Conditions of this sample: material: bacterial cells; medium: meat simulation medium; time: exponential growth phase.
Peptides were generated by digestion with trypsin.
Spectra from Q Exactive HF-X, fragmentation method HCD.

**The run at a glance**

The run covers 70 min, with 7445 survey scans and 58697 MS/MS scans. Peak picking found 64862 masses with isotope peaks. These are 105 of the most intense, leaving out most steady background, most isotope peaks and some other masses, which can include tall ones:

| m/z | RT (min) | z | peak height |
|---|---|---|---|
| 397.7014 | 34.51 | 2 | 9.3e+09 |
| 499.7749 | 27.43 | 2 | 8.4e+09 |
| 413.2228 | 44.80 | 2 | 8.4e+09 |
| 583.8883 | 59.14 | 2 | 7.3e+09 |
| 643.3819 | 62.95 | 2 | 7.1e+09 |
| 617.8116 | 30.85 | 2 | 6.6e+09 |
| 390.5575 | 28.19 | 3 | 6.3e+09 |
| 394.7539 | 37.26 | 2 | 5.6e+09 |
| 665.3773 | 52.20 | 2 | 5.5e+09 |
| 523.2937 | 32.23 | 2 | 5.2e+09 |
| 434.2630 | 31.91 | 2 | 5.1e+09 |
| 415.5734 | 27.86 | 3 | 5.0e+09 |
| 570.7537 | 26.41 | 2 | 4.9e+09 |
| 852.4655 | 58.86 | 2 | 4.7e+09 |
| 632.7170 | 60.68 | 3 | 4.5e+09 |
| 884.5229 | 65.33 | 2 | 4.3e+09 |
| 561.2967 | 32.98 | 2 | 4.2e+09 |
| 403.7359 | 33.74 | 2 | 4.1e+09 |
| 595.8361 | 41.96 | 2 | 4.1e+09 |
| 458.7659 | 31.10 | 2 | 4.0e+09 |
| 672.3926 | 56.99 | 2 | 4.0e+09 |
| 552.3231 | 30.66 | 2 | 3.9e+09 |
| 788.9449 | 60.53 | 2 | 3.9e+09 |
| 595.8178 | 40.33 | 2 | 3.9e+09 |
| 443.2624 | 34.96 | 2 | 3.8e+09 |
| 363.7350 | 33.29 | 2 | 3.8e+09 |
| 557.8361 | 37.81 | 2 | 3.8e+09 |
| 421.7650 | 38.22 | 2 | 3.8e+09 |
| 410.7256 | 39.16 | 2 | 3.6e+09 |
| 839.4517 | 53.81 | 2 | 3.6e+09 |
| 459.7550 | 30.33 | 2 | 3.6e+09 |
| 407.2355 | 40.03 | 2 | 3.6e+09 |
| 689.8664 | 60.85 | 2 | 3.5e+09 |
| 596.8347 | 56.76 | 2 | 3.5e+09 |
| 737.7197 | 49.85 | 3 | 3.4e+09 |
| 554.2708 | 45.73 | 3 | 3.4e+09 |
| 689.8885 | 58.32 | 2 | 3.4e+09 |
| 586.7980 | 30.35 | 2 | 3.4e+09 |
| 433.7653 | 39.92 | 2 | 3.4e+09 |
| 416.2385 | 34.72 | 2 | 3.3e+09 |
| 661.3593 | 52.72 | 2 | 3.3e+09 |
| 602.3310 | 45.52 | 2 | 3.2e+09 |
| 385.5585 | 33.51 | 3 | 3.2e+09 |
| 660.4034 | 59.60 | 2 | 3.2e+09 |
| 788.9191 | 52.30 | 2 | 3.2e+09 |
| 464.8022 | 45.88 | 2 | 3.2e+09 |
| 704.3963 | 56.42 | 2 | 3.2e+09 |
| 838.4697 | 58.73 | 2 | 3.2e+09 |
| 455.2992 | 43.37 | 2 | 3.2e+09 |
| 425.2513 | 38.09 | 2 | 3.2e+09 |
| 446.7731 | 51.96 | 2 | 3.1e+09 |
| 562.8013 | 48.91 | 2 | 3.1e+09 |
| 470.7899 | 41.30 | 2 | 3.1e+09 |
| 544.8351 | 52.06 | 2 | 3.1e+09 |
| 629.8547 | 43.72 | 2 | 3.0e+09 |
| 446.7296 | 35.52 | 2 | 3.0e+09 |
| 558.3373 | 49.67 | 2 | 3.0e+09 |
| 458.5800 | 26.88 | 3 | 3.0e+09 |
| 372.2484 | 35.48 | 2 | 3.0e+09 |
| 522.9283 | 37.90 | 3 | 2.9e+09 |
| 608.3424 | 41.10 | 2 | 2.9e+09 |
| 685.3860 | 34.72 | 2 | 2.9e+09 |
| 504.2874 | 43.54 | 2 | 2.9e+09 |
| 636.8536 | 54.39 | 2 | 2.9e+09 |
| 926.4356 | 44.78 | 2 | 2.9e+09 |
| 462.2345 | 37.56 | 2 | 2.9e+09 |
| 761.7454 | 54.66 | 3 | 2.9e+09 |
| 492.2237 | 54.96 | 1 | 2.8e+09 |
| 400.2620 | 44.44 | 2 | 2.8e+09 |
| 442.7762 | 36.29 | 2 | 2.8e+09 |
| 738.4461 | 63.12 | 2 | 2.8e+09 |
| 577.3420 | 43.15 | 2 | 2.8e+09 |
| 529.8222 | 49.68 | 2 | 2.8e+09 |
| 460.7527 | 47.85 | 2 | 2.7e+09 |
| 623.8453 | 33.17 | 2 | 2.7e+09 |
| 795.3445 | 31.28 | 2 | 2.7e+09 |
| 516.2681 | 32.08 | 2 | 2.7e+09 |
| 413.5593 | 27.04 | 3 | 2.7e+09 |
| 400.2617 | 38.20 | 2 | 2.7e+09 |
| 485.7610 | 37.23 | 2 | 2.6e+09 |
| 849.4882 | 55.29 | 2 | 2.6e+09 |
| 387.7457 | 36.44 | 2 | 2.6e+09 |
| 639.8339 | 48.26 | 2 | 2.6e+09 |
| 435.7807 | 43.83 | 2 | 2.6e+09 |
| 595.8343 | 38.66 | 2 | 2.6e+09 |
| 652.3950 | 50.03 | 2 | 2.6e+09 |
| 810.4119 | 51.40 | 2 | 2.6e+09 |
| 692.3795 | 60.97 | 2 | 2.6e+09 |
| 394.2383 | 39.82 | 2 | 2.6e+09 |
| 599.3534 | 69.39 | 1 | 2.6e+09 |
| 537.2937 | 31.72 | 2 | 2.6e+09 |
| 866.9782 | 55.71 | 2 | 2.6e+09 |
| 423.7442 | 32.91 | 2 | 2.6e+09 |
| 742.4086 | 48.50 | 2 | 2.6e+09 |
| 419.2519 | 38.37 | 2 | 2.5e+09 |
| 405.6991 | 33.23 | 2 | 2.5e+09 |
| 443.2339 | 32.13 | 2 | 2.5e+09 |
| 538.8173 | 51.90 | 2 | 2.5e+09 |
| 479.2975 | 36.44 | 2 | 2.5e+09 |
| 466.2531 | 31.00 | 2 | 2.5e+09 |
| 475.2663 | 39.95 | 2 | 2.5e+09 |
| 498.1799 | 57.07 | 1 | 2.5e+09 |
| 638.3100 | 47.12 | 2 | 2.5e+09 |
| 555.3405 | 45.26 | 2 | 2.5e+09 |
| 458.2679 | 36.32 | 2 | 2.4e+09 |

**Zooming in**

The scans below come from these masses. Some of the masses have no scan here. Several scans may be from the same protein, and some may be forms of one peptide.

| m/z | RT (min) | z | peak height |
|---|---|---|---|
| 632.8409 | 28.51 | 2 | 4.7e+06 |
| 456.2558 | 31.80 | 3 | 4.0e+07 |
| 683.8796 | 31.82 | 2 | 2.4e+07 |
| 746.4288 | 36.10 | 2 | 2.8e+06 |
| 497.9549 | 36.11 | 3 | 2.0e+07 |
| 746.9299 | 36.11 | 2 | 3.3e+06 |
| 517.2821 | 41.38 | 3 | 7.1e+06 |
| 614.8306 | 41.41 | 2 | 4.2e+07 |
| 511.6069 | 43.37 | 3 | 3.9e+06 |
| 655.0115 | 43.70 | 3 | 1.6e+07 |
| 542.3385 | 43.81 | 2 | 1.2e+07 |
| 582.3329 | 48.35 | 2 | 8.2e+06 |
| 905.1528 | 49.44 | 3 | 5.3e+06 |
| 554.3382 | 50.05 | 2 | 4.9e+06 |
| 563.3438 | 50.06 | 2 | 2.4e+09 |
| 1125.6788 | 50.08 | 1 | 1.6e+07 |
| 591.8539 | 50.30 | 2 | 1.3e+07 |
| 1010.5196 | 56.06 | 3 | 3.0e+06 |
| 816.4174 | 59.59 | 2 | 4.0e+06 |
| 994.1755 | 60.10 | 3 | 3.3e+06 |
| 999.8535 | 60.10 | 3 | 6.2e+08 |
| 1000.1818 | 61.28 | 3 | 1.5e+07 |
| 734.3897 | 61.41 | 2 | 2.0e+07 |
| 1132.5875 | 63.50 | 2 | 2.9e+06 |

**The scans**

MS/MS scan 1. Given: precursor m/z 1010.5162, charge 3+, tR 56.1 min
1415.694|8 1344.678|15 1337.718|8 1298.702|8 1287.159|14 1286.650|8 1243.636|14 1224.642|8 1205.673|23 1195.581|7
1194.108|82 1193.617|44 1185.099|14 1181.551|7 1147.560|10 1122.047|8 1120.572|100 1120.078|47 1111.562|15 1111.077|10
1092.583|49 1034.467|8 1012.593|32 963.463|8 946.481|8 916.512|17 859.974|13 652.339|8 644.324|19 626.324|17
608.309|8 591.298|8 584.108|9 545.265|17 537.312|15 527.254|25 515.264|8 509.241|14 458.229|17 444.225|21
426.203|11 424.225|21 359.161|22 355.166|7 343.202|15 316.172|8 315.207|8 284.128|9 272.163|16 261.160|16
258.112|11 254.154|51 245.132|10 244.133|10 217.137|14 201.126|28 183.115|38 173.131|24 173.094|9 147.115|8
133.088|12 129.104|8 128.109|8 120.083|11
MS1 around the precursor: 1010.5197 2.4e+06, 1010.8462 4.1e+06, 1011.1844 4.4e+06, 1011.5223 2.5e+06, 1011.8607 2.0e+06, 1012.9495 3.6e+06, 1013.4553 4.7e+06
Ranked matches:
#1 VTAADSVFPFAQAETAW(+31.99)LPNKTDIYNK 75%
#2 anything else 25%
Source protein: Alpha-ketoacid dehydrogenase subunit beta (pdhB, A0A1D2LSI4), if the peptide is right
Matched peaks: 1120.572 = y19^2 13C | 254.154 = b3-18 | 1092.583 = y9 | 1120.078 = y19^2 | 1193.617 = y20^2 | 183.115 = b2-18 | 201.126 = b2 | 527.254 = b6-18 | 173.131 = a2 | 1205.673 = y10 | 359.161 = internal TAAD | 424.225 = y3 | 545.265 = b6 | 626.324 = b7-18 | 458.229 = b5 | 272.163 = b3 | 261.160 = y2 | 1111.562 = y19-17^2 | 537.312 = y4 | 343.202 = b4 | 1287.159 = y22^2 13C | 1185.099 = y20-17^2 | 217.137 = internal FP-28 | 120.083 = imm(F) | 258.112 = internal AAD | 244.133 = y2-17 | 245.132 = internal FP | 173.094 = internal TA | 316.172 = internal PFA | 129.104 = y1-18 | 147.115 = y1 | 315.207 = a4 | 652.339 = y5 | 1286.650 = y22^2

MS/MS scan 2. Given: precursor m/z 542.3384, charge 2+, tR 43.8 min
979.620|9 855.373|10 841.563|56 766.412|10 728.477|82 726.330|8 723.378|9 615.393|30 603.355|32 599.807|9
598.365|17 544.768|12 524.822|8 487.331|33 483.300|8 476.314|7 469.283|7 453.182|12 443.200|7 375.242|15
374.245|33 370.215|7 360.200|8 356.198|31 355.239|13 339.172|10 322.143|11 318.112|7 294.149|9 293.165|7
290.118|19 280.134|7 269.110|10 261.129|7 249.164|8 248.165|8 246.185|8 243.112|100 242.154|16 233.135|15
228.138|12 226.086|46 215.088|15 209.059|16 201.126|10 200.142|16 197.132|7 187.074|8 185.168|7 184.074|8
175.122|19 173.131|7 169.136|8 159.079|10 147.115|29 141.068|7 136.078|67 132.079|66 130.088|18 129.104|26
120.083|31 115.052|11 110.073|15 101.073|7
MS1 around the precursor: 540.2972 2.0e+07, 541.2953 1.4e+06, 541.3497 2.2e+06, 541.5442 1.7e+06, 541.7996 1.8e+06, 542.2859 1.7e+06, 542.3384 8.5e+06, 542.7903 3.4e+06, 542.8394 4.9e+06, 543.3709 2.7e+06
Ranked matches:
#1 NQIIQIGAVK 99%
Source protein: Putative DNA polymerase III subunit epsilon (BTBSAS_20074, A0A2X0QHY3)
Matched peaks: 243.112 = b2 | 728.477 = y7 | 841.563 = y8 | 226.086 = b2-17 | 487.331 = y5 | 374.245 = y4 | 356.198 = b3 | 615.393 = y6 | 147.115 = y1 | 129.104 = y1-18 | 130.088 = y1-17 | 598.365 = y6-17 | 242.154 = internal QI | 355.239 = internal QII | 228.138 = internal GAV | 339.172 = b3-17 | 246.185 = y2 | 483.300 = internal QIIQ | 101.073 = imm(Q) | 469.283 = b4 | 370.215 = internal QIGA

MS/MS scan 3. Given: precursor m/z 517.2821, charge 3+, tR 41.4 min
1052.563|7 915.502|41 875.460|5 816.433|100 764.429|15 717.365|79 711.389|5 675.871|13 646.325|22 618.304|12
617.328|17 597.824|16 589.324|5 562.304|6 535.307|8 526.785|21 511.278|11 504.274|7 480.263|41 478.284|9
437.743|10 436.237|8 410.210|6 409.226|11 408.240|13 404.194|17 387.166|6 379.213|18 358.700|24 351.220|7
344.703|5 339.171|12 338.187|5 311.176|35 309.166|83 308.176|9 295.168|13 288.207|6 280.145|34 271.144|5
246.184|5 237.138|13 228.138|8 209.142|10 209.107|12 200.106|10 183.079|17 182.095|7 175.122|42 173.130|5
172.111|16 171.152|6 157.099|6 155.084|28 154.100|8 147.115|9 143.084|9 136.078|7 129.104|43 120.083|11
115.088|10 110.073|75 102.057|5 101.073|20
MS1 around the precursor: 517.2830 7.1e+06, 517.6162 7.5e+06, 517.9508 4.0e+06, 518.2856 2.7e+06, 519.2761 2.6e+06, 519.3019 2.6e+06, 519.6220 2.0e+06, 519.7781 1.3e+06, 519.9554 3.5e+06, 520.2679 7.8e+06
Ranked matches:
#1 QAGVAAHVVAEINDR 99%
Source protein: Alpha-ketoacid dehydrogenase subunit beta (pdhB, A0A1D2LSI4)
Matched peaks: 816.433 = y7 | 309.166 = b7-18^2 | 717.365 = y6 | 110.073 = imm(H) | 129.104 = internal GV-28 | 175.122 = y1 | 480.263 = b6-18 | 915.502 = y8 | 280.145 = internal AAH | 358.700 = b8-18^2 | 646.325 = y5 | 526.785 = y9^2 | 101.073 = a1 | 379.213 = internal VAAH | 617.328 = b7-18 | 404.194 = y3 | 183.079 = b2-17 | 172.111 = a2 | 597.824 = y11^2 | 237.138 = internal HV | 408.240 = b9-18^2 | 675.871 = y13^2 | 618.304 = b7-17 | 209.107 = internal AH | 339.171 = b4-17 | 511.278 = precursor-18^3 | 409.226 = b5-18 | 115.088 = internal AA-28 | 200.106 = b2 | 209.142 = internal HV-28 | 143.084 = internal AA | 308.176 = internal AHV | 228.138 = internal IN | 182.095 = b2-18 | 1052.563 = y9 | 387.166 = y3-17 | 562.304 = y10^2 | 410.210 = b5-17 | 157.099 = internal GV | 711.389 = y14^2 | 102.057 = imm(E) | 338.187 = b4-18

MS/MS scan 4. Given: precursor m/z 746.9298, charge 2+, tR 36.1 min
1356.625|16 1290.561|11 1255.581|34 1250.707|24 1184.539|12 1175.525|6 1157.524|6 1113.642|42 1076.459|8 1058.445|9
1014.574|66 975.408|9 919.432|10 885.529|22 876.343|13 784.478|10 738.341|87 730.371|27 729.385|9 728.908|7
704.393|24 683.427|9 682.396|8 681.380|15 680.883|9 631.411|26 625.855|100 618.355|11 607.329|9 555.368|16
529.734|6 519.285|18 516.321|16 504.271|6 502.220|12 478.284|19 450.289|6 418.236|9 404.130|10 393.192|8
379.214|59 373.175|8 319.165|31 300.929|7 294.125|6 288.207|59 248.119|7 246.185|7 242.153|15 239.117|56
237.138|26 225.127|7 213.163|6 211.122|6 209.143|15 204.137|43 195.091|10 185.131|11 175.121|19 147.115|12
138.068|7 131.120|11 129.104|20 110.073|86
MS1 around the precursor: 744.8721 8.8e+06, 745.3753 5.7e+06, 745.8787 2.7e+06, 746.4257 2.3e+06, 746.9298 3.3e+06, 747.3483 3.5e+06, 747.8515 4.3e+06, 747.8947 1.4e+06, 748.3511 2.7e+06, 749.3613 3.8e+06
Ranked matches:
#1 IQHVETTQGPLLR as its M+1 isotope 99%
Source protein: YdbS-like PH domain-containing protein (CNY62_09345, A0A1D2LY79)
Matched peaks: 625.855 = y11^2 | 110.073 = imm(H) | 1014.574 = y9 | 288.207 = y2 | 379.214 = b3 | 1113.642 = y10 | 237.138 = internal HV | 1250.707 = y11 | 885.529 = y8 | 175.121 = y1 | 478.284 = b4 | 555.368 = y5 | 681.380 = y12-18^2 13C | 242.153 = b2 | 209.143 = internal HV-28 | 784.478 = y7 | 680.883 = y12-18^2 | 683.427 = y6 | 607.329 = b5 | 225.127 = b2-17 | 450.289 = a4

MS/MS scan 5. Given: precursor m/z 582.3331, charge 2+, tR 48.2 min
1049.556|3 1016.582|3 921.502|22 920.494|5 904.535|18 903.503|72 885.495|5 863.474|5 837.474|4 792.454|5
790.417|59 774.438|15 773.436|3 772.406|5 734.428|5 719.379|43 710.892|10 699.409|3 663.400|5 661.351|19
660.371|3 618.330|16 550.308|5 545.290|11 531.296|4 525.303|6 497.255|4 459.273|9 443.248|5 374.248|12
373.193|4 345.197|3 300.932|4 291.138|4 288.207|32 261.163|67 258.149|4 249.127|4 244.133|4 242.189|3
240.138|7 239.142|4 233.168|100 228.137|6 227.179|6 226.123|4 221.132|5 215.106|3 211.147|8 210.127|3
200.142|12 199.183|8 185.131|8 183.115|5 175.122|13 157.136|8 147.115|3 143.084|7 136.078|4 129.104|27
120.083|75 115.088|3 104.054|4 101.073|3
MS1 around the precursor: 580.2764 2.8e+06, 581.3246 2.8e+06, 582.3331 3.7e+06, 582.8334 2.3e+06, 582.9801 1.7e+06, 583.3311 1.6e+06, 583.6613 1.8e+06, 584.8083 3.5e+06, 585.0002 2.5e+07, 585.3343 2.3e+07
Ranked matches:
#1 FLLATSQDLR 99%
Source protein: Putative DNA polymerase III subunit epsilon (BTBSAS_20074, A0A2X0QHY3)
Matched peaks: 233.168 = a2 | 120.083 = imm(F) | 903.503 = y8 | 261.163 = b2 | 790.417 = y7 | 719.379 = y6 | 288.207 = y2 | 618.330 = y5 | 175.122 = y1 | 374.248 = b3 | 157.136 = internal LA-28 | 199.183 = internal LL-28 | 185.131 = internal LA | 227.179 = internal LL | 885.495 = y8-18 | 772.406 = y7-18 | 443.248 = y8-18^2 | 531.296 = y4 | 101.073 = imm(Q) | 1016.582 = y9

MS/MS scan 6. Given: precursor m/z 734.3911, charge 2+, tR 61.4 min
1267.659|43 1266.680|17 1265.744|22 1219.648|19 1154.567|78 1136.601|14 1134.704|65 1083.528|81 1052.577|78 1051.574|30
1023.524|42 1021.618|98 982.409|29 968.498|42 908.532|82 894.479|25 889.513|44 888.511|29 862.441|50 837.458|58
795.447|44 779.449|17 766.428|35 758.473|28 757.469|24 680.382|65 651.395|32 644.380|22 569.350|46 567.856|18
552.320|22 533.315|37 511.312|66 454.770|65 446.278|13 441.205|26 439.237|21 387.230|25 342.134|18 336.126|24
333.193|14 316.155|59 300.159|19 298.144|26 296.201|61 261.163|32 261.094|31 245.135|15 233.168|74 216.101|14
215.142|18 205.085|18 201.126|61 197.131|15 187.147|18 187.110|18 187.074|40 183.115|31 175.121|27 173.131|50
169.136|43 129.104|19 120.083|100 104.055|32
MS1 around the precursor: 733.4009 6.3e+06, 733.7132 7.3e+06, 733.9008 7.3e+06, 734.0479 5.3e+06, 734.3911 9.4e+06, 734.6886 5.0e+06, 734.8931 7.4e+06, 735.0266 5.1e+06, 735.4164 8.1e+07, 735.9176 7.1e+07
Ranked matches:
#1 VTLADMADVLTYR 99%
Source protein: Putative DNA polymerase III subunit epsilon (BTBSAS_20074, A0A2X0QHY3)
Matched peaks: 1083.528 = y9 | 1154.567 = y10 | 296.201 = b3-18 | 201.126 = b2 | 837.458 = y7 | 173.131 = a2 | 1267.659 = y11 | 968.498 = y8 | 766.428 = y6 | 104.055 = imm(M) | 651.395 = y5 | 183.115 = b2-18 | 175.121 = y1 | 552.320 = y4 | 439.237 = y3 | 300.159 = internal LAD
Likely interfering peptide: LSDVYMINELLR [z=2] - 316.155 = b3 | 644.380 = y5 | 757.469 = y6 | 888.511 = y7 | 1051.574 = y8

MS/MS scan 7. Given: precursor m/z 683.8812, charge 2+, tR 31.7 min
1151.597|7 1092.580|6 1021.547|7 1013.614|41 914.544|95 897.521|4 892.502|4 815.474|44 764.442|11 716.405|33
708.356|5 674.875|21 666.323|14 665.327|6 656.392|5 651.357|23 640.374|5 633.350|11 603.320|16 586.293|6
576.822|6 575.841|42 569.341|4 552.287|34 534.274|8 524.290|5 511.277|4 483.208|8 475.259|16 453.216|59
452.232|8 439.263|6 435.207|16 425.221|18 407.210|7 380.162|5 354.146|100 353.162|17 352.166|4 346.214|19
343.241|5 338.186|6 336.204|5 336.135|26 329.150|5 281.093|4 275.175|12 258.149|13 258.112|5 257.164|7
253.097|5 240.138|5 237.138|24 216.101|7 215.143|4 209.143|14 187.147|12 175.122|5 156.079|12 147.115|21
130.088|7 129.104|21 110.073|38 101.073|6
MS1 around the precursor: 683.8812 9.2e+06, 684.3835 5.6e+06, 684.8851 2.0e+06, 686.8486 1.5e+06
Ranked matches:
#1 TN(+0.98)HVVVIQEAQK 98%
Source protein: Alpha-ketoacid dehydrogenase subunit beta (pdhB, A0A1D2LSI4)
Matched peaks: 354.146 = b3 | 914.544 = y8 | 453.216 = b4 | 815.474 = y7 | 575.841 = y10^2 | 1013.614 = y9 | 110.073 = imm(H) | 552.287 = b5 | 716.405 = y6 | 336.135 = b3-18 | 237.138 = internal HV | 651.357 = b6 | 674.875 = precursor-18^2 | 147.115 = y1 | 129.104 = y1-18 | 346.214 = y3 | 425.221 = a4 | 603.320 = y5 | 475.259 = y4 | 435.207 = b4-18 | 209.143 = internal HV-28 | 258.149 = y2-17 | 275.175 = y2 | 633.350 = y11^2 | 764.442 = b7 | 534.274 = b5-18 | 257.164 = y2-18 | 130.088 = y1-17 | 1021.547 = b9 | 101.073 = imm(Q) | 586.293 = y5-17 | 1092.580 = b10 | 524.290 = a5 | 253.097 = internal N(+0.98)H | 258.112 = internal QE | 329.150 = internal QEA | 892.502 = b8 | 511.277 = b9^2 | 352.166 = internal N(+0.98)HV | 897.521 = y8-17

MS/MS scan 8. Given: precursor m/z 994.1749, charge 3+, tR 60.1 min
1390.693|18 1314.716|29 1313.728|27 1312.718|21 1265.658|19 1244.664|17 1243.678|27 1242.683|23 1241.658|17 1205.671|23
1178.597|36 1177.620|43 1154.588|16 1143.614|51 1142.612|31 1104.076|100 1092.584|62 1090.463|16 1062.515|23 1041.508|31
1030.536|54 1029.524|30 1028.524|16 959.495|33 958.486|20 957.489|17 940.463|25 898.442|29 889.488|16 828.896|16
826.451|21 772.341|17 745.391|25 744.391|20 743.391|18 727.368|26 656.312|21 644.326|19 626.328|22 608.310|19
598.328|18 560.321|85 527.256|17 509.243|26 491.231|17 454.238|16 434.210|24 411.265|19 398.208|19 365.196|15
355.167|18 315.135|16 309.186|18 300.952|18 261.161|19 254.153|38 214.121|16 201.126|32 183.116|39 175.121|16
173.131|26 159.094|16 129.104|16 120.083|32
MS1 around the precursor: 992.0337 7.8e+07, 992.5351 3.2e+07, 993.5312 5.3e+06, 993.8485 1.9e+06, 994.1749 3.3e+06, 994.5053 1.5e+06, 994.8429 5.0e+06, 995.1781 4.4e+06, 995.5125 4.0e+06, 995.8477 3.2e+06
Ranked matches: not identified

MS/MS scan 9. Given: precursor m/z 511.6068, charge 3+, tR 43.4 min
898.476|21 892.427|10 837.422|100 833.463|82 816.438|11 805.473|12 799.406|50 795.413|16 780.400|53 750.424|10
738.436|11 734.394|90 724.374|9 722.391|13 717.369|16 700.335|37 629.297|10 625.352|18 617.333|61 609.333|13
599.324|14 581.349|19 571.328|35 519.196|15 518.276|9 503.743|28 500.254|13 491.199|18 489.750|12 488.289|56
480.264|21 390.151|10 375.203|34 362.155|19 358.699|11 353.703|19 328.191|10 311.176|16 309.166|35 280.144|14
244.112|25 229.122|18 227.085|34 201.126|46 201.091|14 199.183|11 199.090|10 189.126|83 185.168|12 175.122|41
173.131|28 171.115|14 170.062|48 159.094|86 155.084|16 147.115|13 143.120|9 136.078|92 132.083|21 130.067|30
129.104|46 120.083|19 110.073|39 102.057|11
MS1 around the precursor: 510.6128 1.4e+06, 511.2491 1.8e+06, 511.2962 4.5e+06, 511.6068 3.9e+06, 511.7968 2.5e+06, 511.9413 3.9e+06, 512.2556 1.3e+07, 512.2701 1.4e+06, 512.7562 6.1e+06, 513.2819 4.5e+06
Ranked matches: unassigned

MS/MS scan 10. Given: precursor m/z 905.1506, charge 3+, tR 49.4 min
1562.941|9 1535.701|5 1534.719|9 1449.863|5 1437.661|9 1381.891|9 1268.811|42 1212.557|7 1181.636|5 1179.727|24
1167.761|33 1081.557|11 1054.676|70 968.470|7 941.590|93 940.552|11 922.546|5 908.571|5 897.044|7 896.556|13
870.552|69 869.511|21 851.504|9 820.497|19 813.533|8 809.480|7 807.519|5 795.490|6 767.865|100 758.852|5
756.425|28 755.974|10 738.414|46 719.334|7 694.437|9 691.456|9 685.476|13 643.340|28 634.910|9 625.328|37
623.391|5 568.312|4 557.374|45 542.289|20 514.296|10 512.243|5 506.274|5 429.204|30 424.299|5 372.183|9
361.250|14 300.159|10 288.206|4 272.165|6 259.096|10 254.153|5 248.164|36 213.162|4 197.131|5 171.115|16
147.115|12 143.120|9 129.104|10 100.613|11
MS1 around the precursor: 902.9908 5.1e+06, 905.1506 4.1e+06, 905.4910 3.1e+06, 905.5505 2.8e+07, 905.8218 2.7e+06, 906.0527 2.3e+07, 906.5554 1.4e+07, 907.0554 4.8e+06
Ranked matches:
#1 IGTVGTNIKPVVPPQSDTFETDELR 90%
Source protein: Putative DNA polymerase III subunit epsilon (BTBSAS_20074, A0A2X0QHY3)
Matched peaks: 767.865 = y13^2 | 738.414 = b8-18 | 625.328 = b7-18 | 756.425 = b8 | 643.340 = b7 | 1179.727 = b12 | 171.115 = b2 | 1534.719 = y13 | 143.120 = a2 | 1437.661 = y12 | 719.334 = y12^2 | 1212.557 = y10 | 272.165 = b3 | 254.153 = b3-18 | 758.852 = y13-18^2 | 424.299 = internal KPVV | 288.206 = y2
Likely interfering peptide: AVEELTLIAGQKPVITK [z=2] - 147.115 = y1 | 248.164 = y2 | 300.159 = b3 | 361.250 = y3 | 429.204 = b4 | 542.289 = b5 | 557.374 = y5 | 813.533 = y7 | 869.511 = b8 | 870.552 = y8 | 940.552 = b9 | 941.590 = y9 | 1054.676 = y10 | 1167.761 = y11 | 1268.811 = y12 | 1381.891 = y13 | 1562.941 = b15

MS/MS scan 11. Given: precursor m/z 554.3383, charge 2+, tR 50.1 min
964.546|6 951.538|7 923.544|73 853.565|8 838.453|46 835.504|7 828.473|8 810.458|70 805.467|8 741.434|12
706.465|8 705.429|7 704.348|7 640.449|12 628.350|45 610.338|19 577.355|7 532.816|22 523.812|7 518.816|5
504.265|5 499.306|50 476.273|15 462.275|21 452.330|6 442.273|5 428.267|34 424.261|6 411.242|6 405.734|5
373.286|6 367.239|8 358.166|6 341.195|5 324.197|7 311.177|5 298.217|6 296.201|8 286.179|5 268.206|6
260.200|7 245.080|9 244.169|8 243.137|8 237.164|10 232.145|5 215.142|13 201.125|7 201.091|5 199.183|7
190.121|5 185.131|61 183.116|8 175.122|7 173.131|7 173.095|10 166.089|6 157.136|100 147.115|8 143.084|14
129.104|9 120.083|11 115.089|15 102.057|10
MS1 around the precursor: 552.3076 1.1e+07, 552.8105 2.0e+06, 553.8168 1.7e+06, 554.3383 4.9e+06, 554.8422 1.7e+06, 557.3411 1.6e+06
Ranked matches:
#1 AILS(-18.01)LEAPVGR 90%
Source protein: Alpha-ketoacid dehydrogenase subunit beta (pdhB, A0A1D2LSI4)
Matched peaks: 157.136 = a2 | 923.544 = y9 | 810.458 = y8 | 185.131 = b2 | 499.306 = y5 | 628.350 = y6 | 428.267 = y4 | 462.275 = y9^2 | 610.338 = y6-18 | 215.142 = internal LE-28 | 741.434 = y7 | 102.057 = imm(E) | 173.095 = internal EA-28 | 183.116 = internal LS(-18.01) | 367.239 = b4 | 296.201 = internal ILS(-18.01) | 243.137 = internal LE | 175.122 = y1 | 298.217 = b3 | 411.242 = y4-17 | 518.816 = y10^2 | 405.734 = y8^2 | 201.091 = internal EA | 232.145 = y2

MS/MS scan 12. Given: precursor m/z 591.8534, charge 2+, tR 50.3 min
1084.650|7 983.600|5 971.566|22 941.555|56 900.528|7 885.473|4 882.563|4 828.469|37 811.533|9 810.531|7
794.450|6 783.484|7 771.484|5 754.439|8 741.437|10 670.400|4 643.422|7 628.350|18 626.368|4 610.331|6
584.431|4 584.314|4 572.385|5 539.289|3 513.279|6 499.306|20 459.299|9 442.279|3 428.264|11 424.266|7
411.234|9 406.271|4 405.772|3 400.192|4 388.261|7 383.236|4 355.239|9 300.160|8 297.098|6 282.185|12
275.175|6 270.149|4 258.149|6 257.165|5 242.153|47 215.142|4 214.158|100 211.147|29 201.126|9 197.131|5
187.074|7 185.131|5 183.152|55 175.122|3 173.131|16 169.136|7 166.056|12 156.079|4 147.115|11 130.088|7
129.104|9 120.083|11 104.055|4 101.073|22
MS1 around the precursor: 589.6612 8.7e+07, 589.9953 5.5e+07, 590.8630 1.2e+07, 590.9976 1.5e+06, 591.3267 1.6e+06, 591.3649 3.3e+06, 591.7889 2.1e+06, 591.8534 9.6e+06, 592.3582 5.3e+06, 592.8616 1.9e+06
Relative to scan 11, this peptide measures about 75.03 Da heavier. Recurring here: that scan's y1, y4, y5, y6 and y7.
Ranked matches:
#1 (+57.02)-AILSLEAPVGR 65%
#2 anything else 35%
Source protein: Alpha-ketoacid dehydrogenase subunit beta (pdhB, A0A1D2LSI4), if the peptide is right
Matched peaks: 214.158 = a2 | 941.555 = y9 | 242.153 = b2 | 828.469 = y8 | 101.073 = a1 | 499.306 = y5 | 628.350 = y6 | 173.131 = internal LS-28 | 428.264 = y4 | 741.437 = y7 | 201.126 = internal LS | 355.239 = b3 | 169.136 = internal PV-28 | 424.266 = b4-18 | 197.131 = internal PV | 175.122 = y1

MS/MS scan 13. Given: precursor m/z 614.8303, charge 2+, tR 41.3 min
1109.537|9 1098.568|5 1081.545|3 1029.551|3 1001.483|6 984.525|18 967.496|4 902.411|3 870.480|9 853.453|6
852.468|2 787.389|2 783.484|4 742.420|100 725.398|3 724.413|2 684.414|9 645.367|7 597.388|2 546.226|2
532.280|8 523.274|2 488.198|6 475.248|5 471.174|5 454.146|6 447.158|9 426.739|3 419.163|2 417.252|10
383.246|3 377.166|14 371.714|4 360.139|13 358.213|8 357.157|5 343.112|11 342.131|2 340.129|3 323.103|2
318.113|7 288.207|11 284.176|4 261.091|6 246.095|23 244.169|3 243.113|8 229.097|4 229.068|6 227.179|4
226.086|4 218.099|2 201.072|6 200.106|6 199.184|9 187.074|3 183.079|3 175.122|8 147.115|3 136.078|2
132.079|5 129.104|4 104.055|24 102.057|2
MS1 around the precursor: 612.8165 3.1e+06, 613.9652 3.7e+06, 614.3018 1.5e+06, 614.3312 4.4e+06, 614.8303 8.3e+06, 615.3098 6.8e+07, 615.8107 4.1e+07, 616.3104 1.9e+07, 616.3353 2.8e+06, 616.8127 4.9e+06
Ranked matches: no reliable match

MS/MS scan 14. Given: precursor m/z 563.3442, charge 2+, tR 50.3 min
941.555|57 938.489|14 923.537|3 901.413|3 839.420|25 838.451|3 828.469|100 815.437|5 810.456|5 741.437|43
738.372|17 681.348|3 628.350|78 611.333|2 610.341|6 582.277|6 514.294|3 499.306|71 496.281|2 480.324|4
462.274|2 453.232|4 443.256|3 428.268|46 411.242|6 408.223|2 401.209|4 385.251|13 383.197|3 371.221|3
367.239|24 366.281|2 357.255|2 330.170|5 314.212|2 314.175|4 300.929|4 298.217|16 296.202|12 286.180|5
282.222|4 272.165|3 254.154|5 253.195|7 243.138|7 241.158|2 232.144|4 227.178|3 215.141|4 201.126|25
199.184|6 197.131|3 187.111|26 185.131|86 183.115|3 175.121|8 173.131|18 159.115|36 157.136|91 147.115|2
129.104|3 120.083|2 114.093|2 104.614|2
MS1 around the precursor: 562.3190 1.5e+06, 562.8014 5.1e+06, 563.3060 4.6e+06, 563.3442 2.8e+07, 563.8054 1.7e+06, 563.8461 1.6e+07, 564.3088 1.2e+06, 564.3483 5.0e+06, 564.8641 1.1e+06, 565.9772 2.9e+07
Against scan 11, this peptide measures about 18.01 Da heavier. Shared peaks include scan 11's b2, b3, y1, y2, y4, y5, y6 and y7. Moved by the same mass: that scan's b4 to 385.251, y8 to 828.469, y9 to 941.555.
Ranked matches:
#1 AILSLEAPVGR 99%
Source protein: Alpha-ketoacid dehydrogenase subunit beta (pdhB, A0A1D2LSI4)
Matched peaks: 828.469 = y8 | 157.136 = a2 | 185.131 = b2 | 628.350 = y6 | 499.306 = y5 | 941.555 = y9 | 428.268 = y4 | 741.437 = y7 | 201.126 = internal LS | 367.239 = b4-18 | 173.131 = internal LS-28 | 298.217 = b3 | 385.251 = b4 | 296.202 = internal ILS-18 | 175.121 = y1 | 243.138 = internal LE | 199.184 = internal IL-28 | 411.242 = y4-17 | 610.341 = y6-18 | 254.154 = internal PVG | 330.170 = internal SLE | 810.456 = y8-18 | 232.144 = y2 | 215.141 = internal LE-28 | 401.209 = internal SLEA | 314.175 = internal LEA | 480.324 = b5-18 | 197.131 = internal PV | 923.537 = y9-18 | 371.221 = y7^2 | 443.256 = internal LSLE | 227.178 = internal IL | 183.115 = internal LS-18 | 314.212 = internal ILS | 357.255 = a4 | 462.274 = y9-18^2
Likely interfering peptide: SVVTGVEMFR [z=2] - 187.111 = b2 | 286.180 = b3 | 453.232 = y3 | 582.277 = y4 | 681.348 = y5 | 738.372 = y6 | 839.420 = y7 | 938.489 = y8

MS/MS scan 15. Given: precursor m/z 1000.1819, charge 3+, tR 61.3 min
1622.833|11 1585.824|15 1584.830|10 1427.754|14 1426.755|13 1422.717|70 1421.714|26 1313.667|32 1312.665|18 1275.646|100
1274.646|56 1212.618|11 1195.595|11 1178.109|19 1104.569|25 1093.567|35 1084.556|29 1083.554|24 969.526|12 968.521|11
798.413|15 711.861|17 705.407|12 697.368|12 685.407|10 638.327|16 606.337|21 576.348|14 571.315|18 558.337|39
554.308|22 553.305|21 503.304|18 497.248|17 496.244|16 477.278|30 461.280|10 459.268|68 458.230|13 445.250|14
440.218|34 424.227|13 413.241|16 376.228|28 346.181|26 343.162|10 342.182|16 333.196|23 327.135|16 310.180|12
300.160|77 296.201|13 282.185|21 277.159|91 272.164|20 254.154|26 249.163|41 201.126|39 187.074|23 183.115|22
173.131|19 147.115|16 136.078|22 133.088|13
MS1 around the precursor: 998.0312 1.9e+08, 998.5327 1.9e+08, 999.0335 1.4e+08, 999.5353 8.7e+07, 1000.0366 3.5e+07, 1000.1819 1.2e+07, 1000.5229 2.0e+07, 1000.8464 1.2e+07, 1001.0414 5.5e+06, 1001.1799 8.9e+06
Ranked matches:
#1 VTAADSVFPFAQAETAWLPN(+0.98)KTDIYNK 75%
#2 VTAADSVFPFAQAETAWLPNKTDIYN(+0.98)K 5%
#3 anything else 20%
Source protein: Alpha-ketoacid dehydrogenase subunit beta (pdhB, A0A1D2LSI4)
Matched peaks (best match): 201.126 = b2 | 1093.567 = y9 | 440.218 = b5-18 | 254.154 = b3-18 | 1104.569 = y19^2 | 183.115 = b2-18 | 136.078 = imm(Y) | 272.164 = b3 | 173.131 = a2 | 1178.109 = y20^2 | 147.115 = y1 | 458.230 = b5 | 424.227 = y3

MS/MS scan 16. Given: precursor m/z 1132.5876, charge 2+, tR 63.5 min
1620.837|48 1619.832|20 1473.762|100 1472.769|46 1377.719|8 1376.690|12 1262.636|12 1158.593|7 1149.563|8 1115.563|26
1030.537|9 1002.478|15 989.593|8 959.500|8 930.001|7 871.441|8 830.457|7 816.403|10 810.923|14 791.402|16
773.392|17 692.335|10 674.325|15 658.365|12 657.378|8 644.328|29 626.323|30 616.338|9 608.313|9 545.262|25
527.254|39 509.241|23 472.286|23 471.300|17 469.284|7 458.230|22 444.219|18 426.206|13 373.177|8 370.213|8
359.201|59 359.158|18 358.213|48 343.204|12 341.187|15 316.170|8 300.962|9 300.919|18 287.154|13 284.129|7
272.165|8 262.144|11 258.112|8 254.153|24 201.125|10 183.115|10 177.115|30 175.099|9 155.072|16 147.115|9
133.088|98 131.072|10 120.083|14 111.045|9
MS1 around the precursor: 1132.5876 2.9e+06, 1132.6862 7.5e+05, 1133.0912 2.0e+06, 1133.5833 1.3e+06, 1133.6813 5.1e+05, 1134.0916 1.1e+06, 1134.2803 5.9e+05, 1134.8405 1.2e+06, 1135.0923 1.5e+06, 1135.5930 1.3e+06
Ranked matches:
#1 VTAADSVFPFAQAETAWLPN(+0.98)K 95%
Source protein: Alpha-ketoacid dehydrogenase subunit beta (pdhB, A0A1D2LSI4)
Matched peaks: 1473.762 = y13 | 359.201 = y3 | 1620.837 = y14 | 527.254 = b6-18 | 626.323 = b7-18 | 644.328 = b7 | 545.262 = b6 | 254.153 = b3-18 | 472.286 = y4 | 458.230 = b5 | 773.392 = b8-18 | 791.402 = b8 | 341.187 = y3-18 | 120.083 = imm(F) | 810.923 = y14^2 | 1376.690 = y12 | 343.204 = b4 | 658.365 = y5 | 262.144 = y2 | 201.125 = b2 | 183.115 = b2-18 | 1030.537 = y9 | 616.338 = a7 | 147.115 = y1 | 316.170 = internal PFA | 272.165 = b3 | 373.177 = internal ADSV | 959.500 = y8 | 258.112 = internal AAD | 830.457 = y7 | 1158.593 = y10

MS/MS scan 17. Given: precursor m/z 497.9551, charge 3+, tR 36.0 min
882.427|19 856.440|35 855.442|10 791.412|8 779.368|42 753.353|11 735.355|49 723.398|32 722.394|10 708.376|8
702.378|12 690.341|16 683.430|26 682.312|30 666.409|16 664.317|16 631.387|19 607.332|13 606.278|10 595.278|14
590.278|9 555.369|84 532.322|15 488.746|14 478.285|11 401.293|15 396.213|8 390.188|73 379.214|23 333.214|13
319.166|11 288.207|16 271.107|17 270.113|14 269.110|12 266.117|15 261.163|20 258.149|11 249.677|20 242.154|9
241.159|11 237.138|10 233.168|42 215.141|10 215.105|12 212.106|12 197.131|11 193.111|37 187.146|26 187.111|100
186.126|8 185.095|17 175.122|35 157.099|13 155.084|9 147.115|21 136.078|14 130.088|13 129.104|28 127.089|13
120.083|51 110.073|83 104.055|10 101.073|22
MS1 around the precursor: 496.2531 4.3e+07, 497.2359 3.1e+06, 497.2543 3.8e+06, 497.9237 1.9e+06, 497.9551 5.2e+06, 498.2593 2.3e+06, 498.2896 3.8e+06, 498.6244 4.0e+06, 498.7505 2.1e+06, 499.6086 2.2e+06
Ranked matches:
#1 IQHVETTQGPLLR 99%
Source protein: YdbS-like PH domain-containing protein (CNY62_09345, A0A1D2LY79)
Matched peaks: 555.369 = y5 | 110.073 = imm(H) | 175.122 = y1 | 683.430 = y6 | 379.214 = b3 | 101.073 = imm(Q) | 249.677 = y4^2 | 288.207 = y2 | 666.409 = y6-17 | 401.293 = y3 | 607.332 = b5 | 478.285 = b4 | 242.154 = b2 | 396.213 = b7-18^2 | 708.376 = b6 | 791.412 = b7-18

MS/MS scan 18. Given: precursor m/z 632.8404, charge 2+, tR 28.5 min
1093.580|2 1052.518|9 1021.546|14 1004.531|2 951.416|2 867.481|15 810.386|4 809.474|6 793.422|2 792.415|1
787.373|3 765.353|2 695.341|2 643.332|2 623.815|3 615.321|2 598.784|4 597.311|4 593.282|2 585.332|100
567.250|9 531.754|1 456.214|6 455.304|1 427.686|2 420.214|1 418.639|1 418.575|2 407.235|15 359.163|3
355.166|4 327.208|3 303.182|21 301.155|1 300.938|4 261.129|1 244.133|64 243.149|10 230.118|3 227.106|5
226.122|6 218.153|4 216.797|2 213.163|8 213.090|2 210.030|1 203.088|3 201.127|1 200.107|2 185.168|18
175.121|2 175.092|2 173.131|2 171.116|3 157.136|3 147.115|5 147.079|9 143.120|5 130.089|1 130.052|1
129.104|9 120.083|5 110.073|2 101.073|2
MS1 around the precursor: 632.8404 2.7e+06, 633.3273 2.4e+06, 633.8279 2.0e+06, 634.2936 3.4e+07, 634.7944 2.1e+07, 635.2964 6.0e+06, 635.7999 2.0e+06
Ranked matches: none found

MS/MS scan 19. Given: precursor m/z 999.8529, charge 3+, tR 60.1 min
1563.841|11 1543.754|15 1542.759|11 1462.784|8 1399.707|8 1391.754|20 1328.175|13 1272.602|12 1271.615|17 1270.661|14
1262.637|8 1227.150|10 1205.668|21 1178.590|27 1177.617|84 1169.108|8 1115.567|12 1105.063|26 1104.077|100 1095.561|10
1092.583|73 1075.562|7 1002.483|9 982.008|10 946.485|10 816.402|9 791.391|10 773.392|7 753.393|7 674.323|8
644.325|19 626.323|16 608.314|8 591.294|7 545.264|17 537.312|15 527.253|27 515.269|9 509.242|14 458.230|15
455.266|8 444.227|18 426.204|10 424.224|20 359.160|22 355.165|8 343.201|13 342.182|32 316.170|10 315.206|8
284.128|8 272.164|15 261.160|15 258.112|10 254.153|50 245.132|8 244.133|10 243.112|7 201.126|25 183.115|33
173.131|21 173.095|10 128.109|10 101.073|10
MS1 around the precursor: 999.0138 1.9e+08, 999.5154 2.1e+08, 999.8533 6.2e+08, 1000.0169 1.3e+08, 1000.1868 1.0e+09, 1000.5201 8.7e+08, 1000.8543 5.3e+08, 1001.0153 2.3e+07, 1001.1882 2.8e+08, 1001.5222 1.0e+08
Compared with scan 16, the neutral mass is about 733.38 Da heavier. Shared peaks include that scan's b2, b3, b4, b5, b6, b7 and b8. Shifted by that mass, divided by the ion's charge: scan 16's y3 to 1092.583 (y9 here), y4 to 1205.668 (y10 here), y5 to 1391.754 (y11 here), y7 to 1563.841 (y13 here), y14^2 to 1177.617 (y20^2 here).
Ranked matches:
#1 VTAADSVFPFAQAETAWLPNKTDIYNK 99%
Source protein: Alpha-ketoacid dehydrogenase subunit beta (pdhB, A0A1D2LSI4)
Matched peaks: 1104.077 = y19^2 | 1177.617 = y20^2 | 1092.583 = y9 | 254.153 = b3-18 | 183.115 = b2-18 | 527.253 = b6-18 | 201.126 = b2 | 359.160 = internal TAAD | 173.131 = a2 | 1205.668 = y10 | 424.224 = y3 | 1391.754 = y11 | 644.325 = b7 | 444.227 = internal PFAQ | 545.264 = b6 | 626.323 = b7-18 | 537.312 = y4 | 458.230 = b5 | 272.164 = b3 | 261.160 = y2 | 1270.661 = y22^2 | 1328.175 = y23^2 | 343.201 = b4 | 1563.841 = y13 | 982.008 = y17^2 | 173.095 = internal TA | 1227.150 = y21^2 | 946.485 = y16^2 | 101.073 = imm(Q) | 244.133 = y2-17 | 316.170 = internal PFA | 791.391 = b8 | 258.112 = internal AAD | 1095.561 = y19-17^2 | 515.269 = internal PFAQA | 1169.108 = y20-17^2 | 245.132 = internal FP | 1462.784 = y12 | 315.206 = a4 | 753.393 = y6 | 1075.562 = y9-17 | 773.392 = b8-18

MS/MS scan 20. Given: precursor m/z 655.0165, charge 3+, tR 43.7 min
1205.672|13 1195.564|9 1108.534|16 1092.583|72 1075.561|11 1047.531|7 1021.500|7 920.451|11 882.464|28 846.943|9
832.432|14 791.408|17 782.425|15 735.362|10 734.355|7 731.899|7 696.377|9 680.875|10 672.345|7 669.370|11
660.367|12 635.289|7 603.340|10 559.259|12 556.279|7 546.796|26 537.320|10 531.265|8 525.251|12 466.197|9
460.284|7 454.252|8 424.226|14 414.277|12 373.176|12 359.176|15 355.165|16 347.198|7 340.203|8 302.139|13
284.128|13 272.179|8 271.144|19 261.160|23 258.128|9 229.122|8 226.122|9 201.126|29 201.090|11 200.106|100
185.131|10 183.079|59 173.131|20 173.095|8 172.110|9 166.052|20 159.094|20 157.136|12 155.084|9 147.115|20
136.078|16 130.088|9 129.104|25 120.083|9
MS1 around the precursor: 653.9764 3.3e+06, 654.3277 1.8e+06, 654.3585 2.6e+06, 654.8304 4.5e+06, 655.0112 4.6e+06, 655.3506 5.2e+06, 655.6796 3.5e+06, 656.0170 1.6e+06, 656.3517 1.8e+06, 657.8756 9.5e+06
Compared with scan 19, this peptide measures about 1034.51 Da lighter. Shared peaks include that scan's y2, y3, y9 and y10.
Ranked matches:
#1 AQAETAWLPNKTDIYNK 90%
Source protein: Alpha-ketoacid dehydrogenase subunit beta (pdhB, A0A1D2LSI4)
Matched peaks: 200.106 = b2 | 1092.583 = y9 | 183.079 = b2-17 | 201.126 = internal DI-28 | 882.464 = y15^2 | 546.796 = y9^2 | 129.104 = y1-18 | 261.160 = y2 | 159.094 = imm(W) | 147.115 = y1 | 271.144 = b3 | 136.078 = imm(Y) | 782.425 = y13^2 | 359.176 = internal TAW | 424.226 = y3 | 302.139 = internal AET | 284.128 = internal AET-18 | 1205.672 = y10 | 373.176 = internal AETA | 669.370 = internal PNKTDI | 1075.561 = y9-17 | 201.090 = internal AE | 603.340 = y10^2 | 172.110 = a2 | 258.128 = internal AW | 696.377 = y11^2 | 155.084 = internal TA-18 | 846.943 = y14^2 | 130.088 = y1-17 | 229.122 = internal DI | 340.203 = internal PNK | 173.095 = internal TA | 556.279 = internal PNKTD | 731.899 = y12^2

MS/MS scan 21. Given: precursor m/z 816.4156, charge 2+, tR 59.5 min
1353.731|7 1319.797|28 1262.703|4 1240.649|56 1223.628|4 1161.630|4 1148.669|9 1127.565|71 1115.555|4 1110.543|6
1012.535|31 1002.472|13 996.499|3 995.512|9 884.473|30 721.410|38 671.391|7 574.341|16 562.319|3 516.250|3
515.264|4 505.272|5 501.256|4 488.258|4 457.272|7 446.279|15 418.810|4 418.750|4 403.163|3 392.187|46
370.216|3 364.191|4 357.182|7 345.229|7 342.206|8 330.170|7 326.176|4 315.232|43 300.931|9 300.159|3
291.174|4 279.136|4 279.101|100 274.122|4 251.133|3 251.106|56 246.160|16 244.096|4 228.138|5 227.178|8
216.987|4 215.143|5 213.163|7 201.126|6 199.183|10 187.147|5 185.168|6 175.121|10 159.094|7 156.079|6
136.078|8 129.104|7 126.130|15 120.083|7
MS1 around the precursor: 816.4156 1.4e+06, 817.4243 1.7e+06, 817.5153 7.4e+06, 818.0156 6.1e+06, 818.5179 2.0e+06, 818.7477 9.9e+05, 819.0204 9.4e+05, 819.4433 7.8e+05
Ranked matches:
#1 DYILDQYFQTVAR 99%
Source protein: Putative DNA polymerase III subunit epsilon (BTBSAS_20074, A0A2X0QHY3)
Matched peaks: 279.101 = b2 | 1127.565 = y9 | 251.106 = a2 | 1240.649 = y10 | 392.187 = b3 | 721.410 = y6 | 1012.535 = y8 | 884.473 = y7 | 574.341 = y5 | 246.160 = y2 | 446.279 = y4 | 199.183 = internal IL-28 | 175.121 = y1 | 995.512 = y8-17 | 227.178 = internal IL | 342.206 = internal ILD | 136.078 = imm(Y) | 120.083 = imm(F) | 345.229 = y3 | 1353.731 = y11 | 357.182 = internal LDQ | 1110.543 = y9-17 | 201.126 = internal TV | 505.272 = b4 | 364.191 = a3 | 244.096 = internal DQ | 1223.628 = y10-17

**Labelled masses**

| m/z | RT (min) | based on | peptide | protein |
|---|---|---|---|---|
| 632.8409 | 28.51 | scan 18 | unassigned | - |
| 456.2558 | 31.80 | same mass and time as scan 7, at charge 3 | TN(+0.98)HVVVIQEAQK | pdhB |
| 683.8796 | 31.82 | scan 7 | TN(+0.98)HVVVIQEAQK | pdhB |
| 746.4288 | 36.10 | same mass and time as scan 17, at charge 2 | IQHVETTQGPLLR | YdbS-like PH domain-containing protein (A0A1D2LY79) |
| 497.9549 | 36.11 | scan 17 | IQHVETTQGPLLR | YdbS-like PH domain-containing protein (A0A1D2LY79) |
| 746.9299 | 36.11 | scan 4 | IQHVETTQGPLLR as its M+1 isotope | YdbS-like PH domain-containing protein (A0A1D2LY79) |
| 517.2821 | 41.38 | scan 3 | QAGVAAHVVAEINDR | pdhB |
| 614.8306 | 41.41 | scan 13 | unassigned | - |
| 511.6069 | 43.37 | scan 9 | unassigned | - |
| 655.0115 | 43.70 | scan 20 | AQAETAWLPNKTDIYNK | pdhB |
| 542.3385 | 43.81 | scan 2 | NQIIQIGAVK | Putative DNA polymerase III subunit epsilon (A0A2X0QHY3) |
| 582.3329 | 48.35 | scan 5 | FLLATSQDLR | Putative DNA polymerase III subunit epsilon (A0A2X0QHY3) |
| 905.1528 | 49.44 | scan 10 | IGTVGTNIKPVVPPQSDTFETDELR | Putative DNA polymerase III subunit epsilon (A0A2X0QHY3) |
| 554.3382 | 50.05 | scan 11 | AILS(-18.01)LEAPVGR | pdhB |
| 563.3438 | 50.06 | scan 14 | AILSLEAPVGR | pdhB |
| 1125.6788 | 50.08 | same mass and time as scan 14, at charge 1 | AILSLEAPVGR | pdhB |
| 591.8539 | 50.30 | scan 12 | (+57.02)-AILSLEAPVGR (uncertain) | pdhB, if the peptide is right |
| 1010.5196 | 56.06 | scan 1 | VTAADSVFPFAQAETAW(+31.99)LPNKTDIYNK (uncertain) | pdhB, if the peptide is right |
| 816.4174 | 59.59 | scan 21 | DYILDQYFQTVAR | Putative DNA polymerase III subunit epsilon (A0A2X0QHY3) |
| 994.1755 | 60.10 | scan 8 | unassigned | - |
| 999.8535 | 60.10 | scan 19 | VTAADSVFPFAQAETAWLPNKTDIYNK | pdhB |
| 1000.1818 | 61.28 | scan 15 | VTAADSVFPFAQAETAWLPN(+0.98)KTDIYNK (site uncertain) | pdhB |
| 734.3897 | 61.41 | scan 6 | VTLADMADVLTYR | Putative DNA polymerase III subunit epsilon (A0A2X0QHY3) |
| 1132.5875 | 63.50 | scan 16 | VTAADSVFPFAQAETAWLPN(+0.98)K | pdhB |

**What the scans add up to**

- Scans 2, 5, 6, 10 and 21: 5 peptides of Putative DNA polymerase III subunit epsilon (BTBSAS_20074, A0A2X0QHY3). These scans cover residues 49-58, 126-135, 201-225 and 303-328 of its 359 residues.
- Scans 3, 7, 11, 14, 15, 16, 19 and 20: 6 peptides of Alpha-ketoacid dehydrogenase subunit beta (pdhB, A0A1D2LSI4). These scans cover residues 254-318 of its 325 residues. Scans 1 and 12 may belong here too.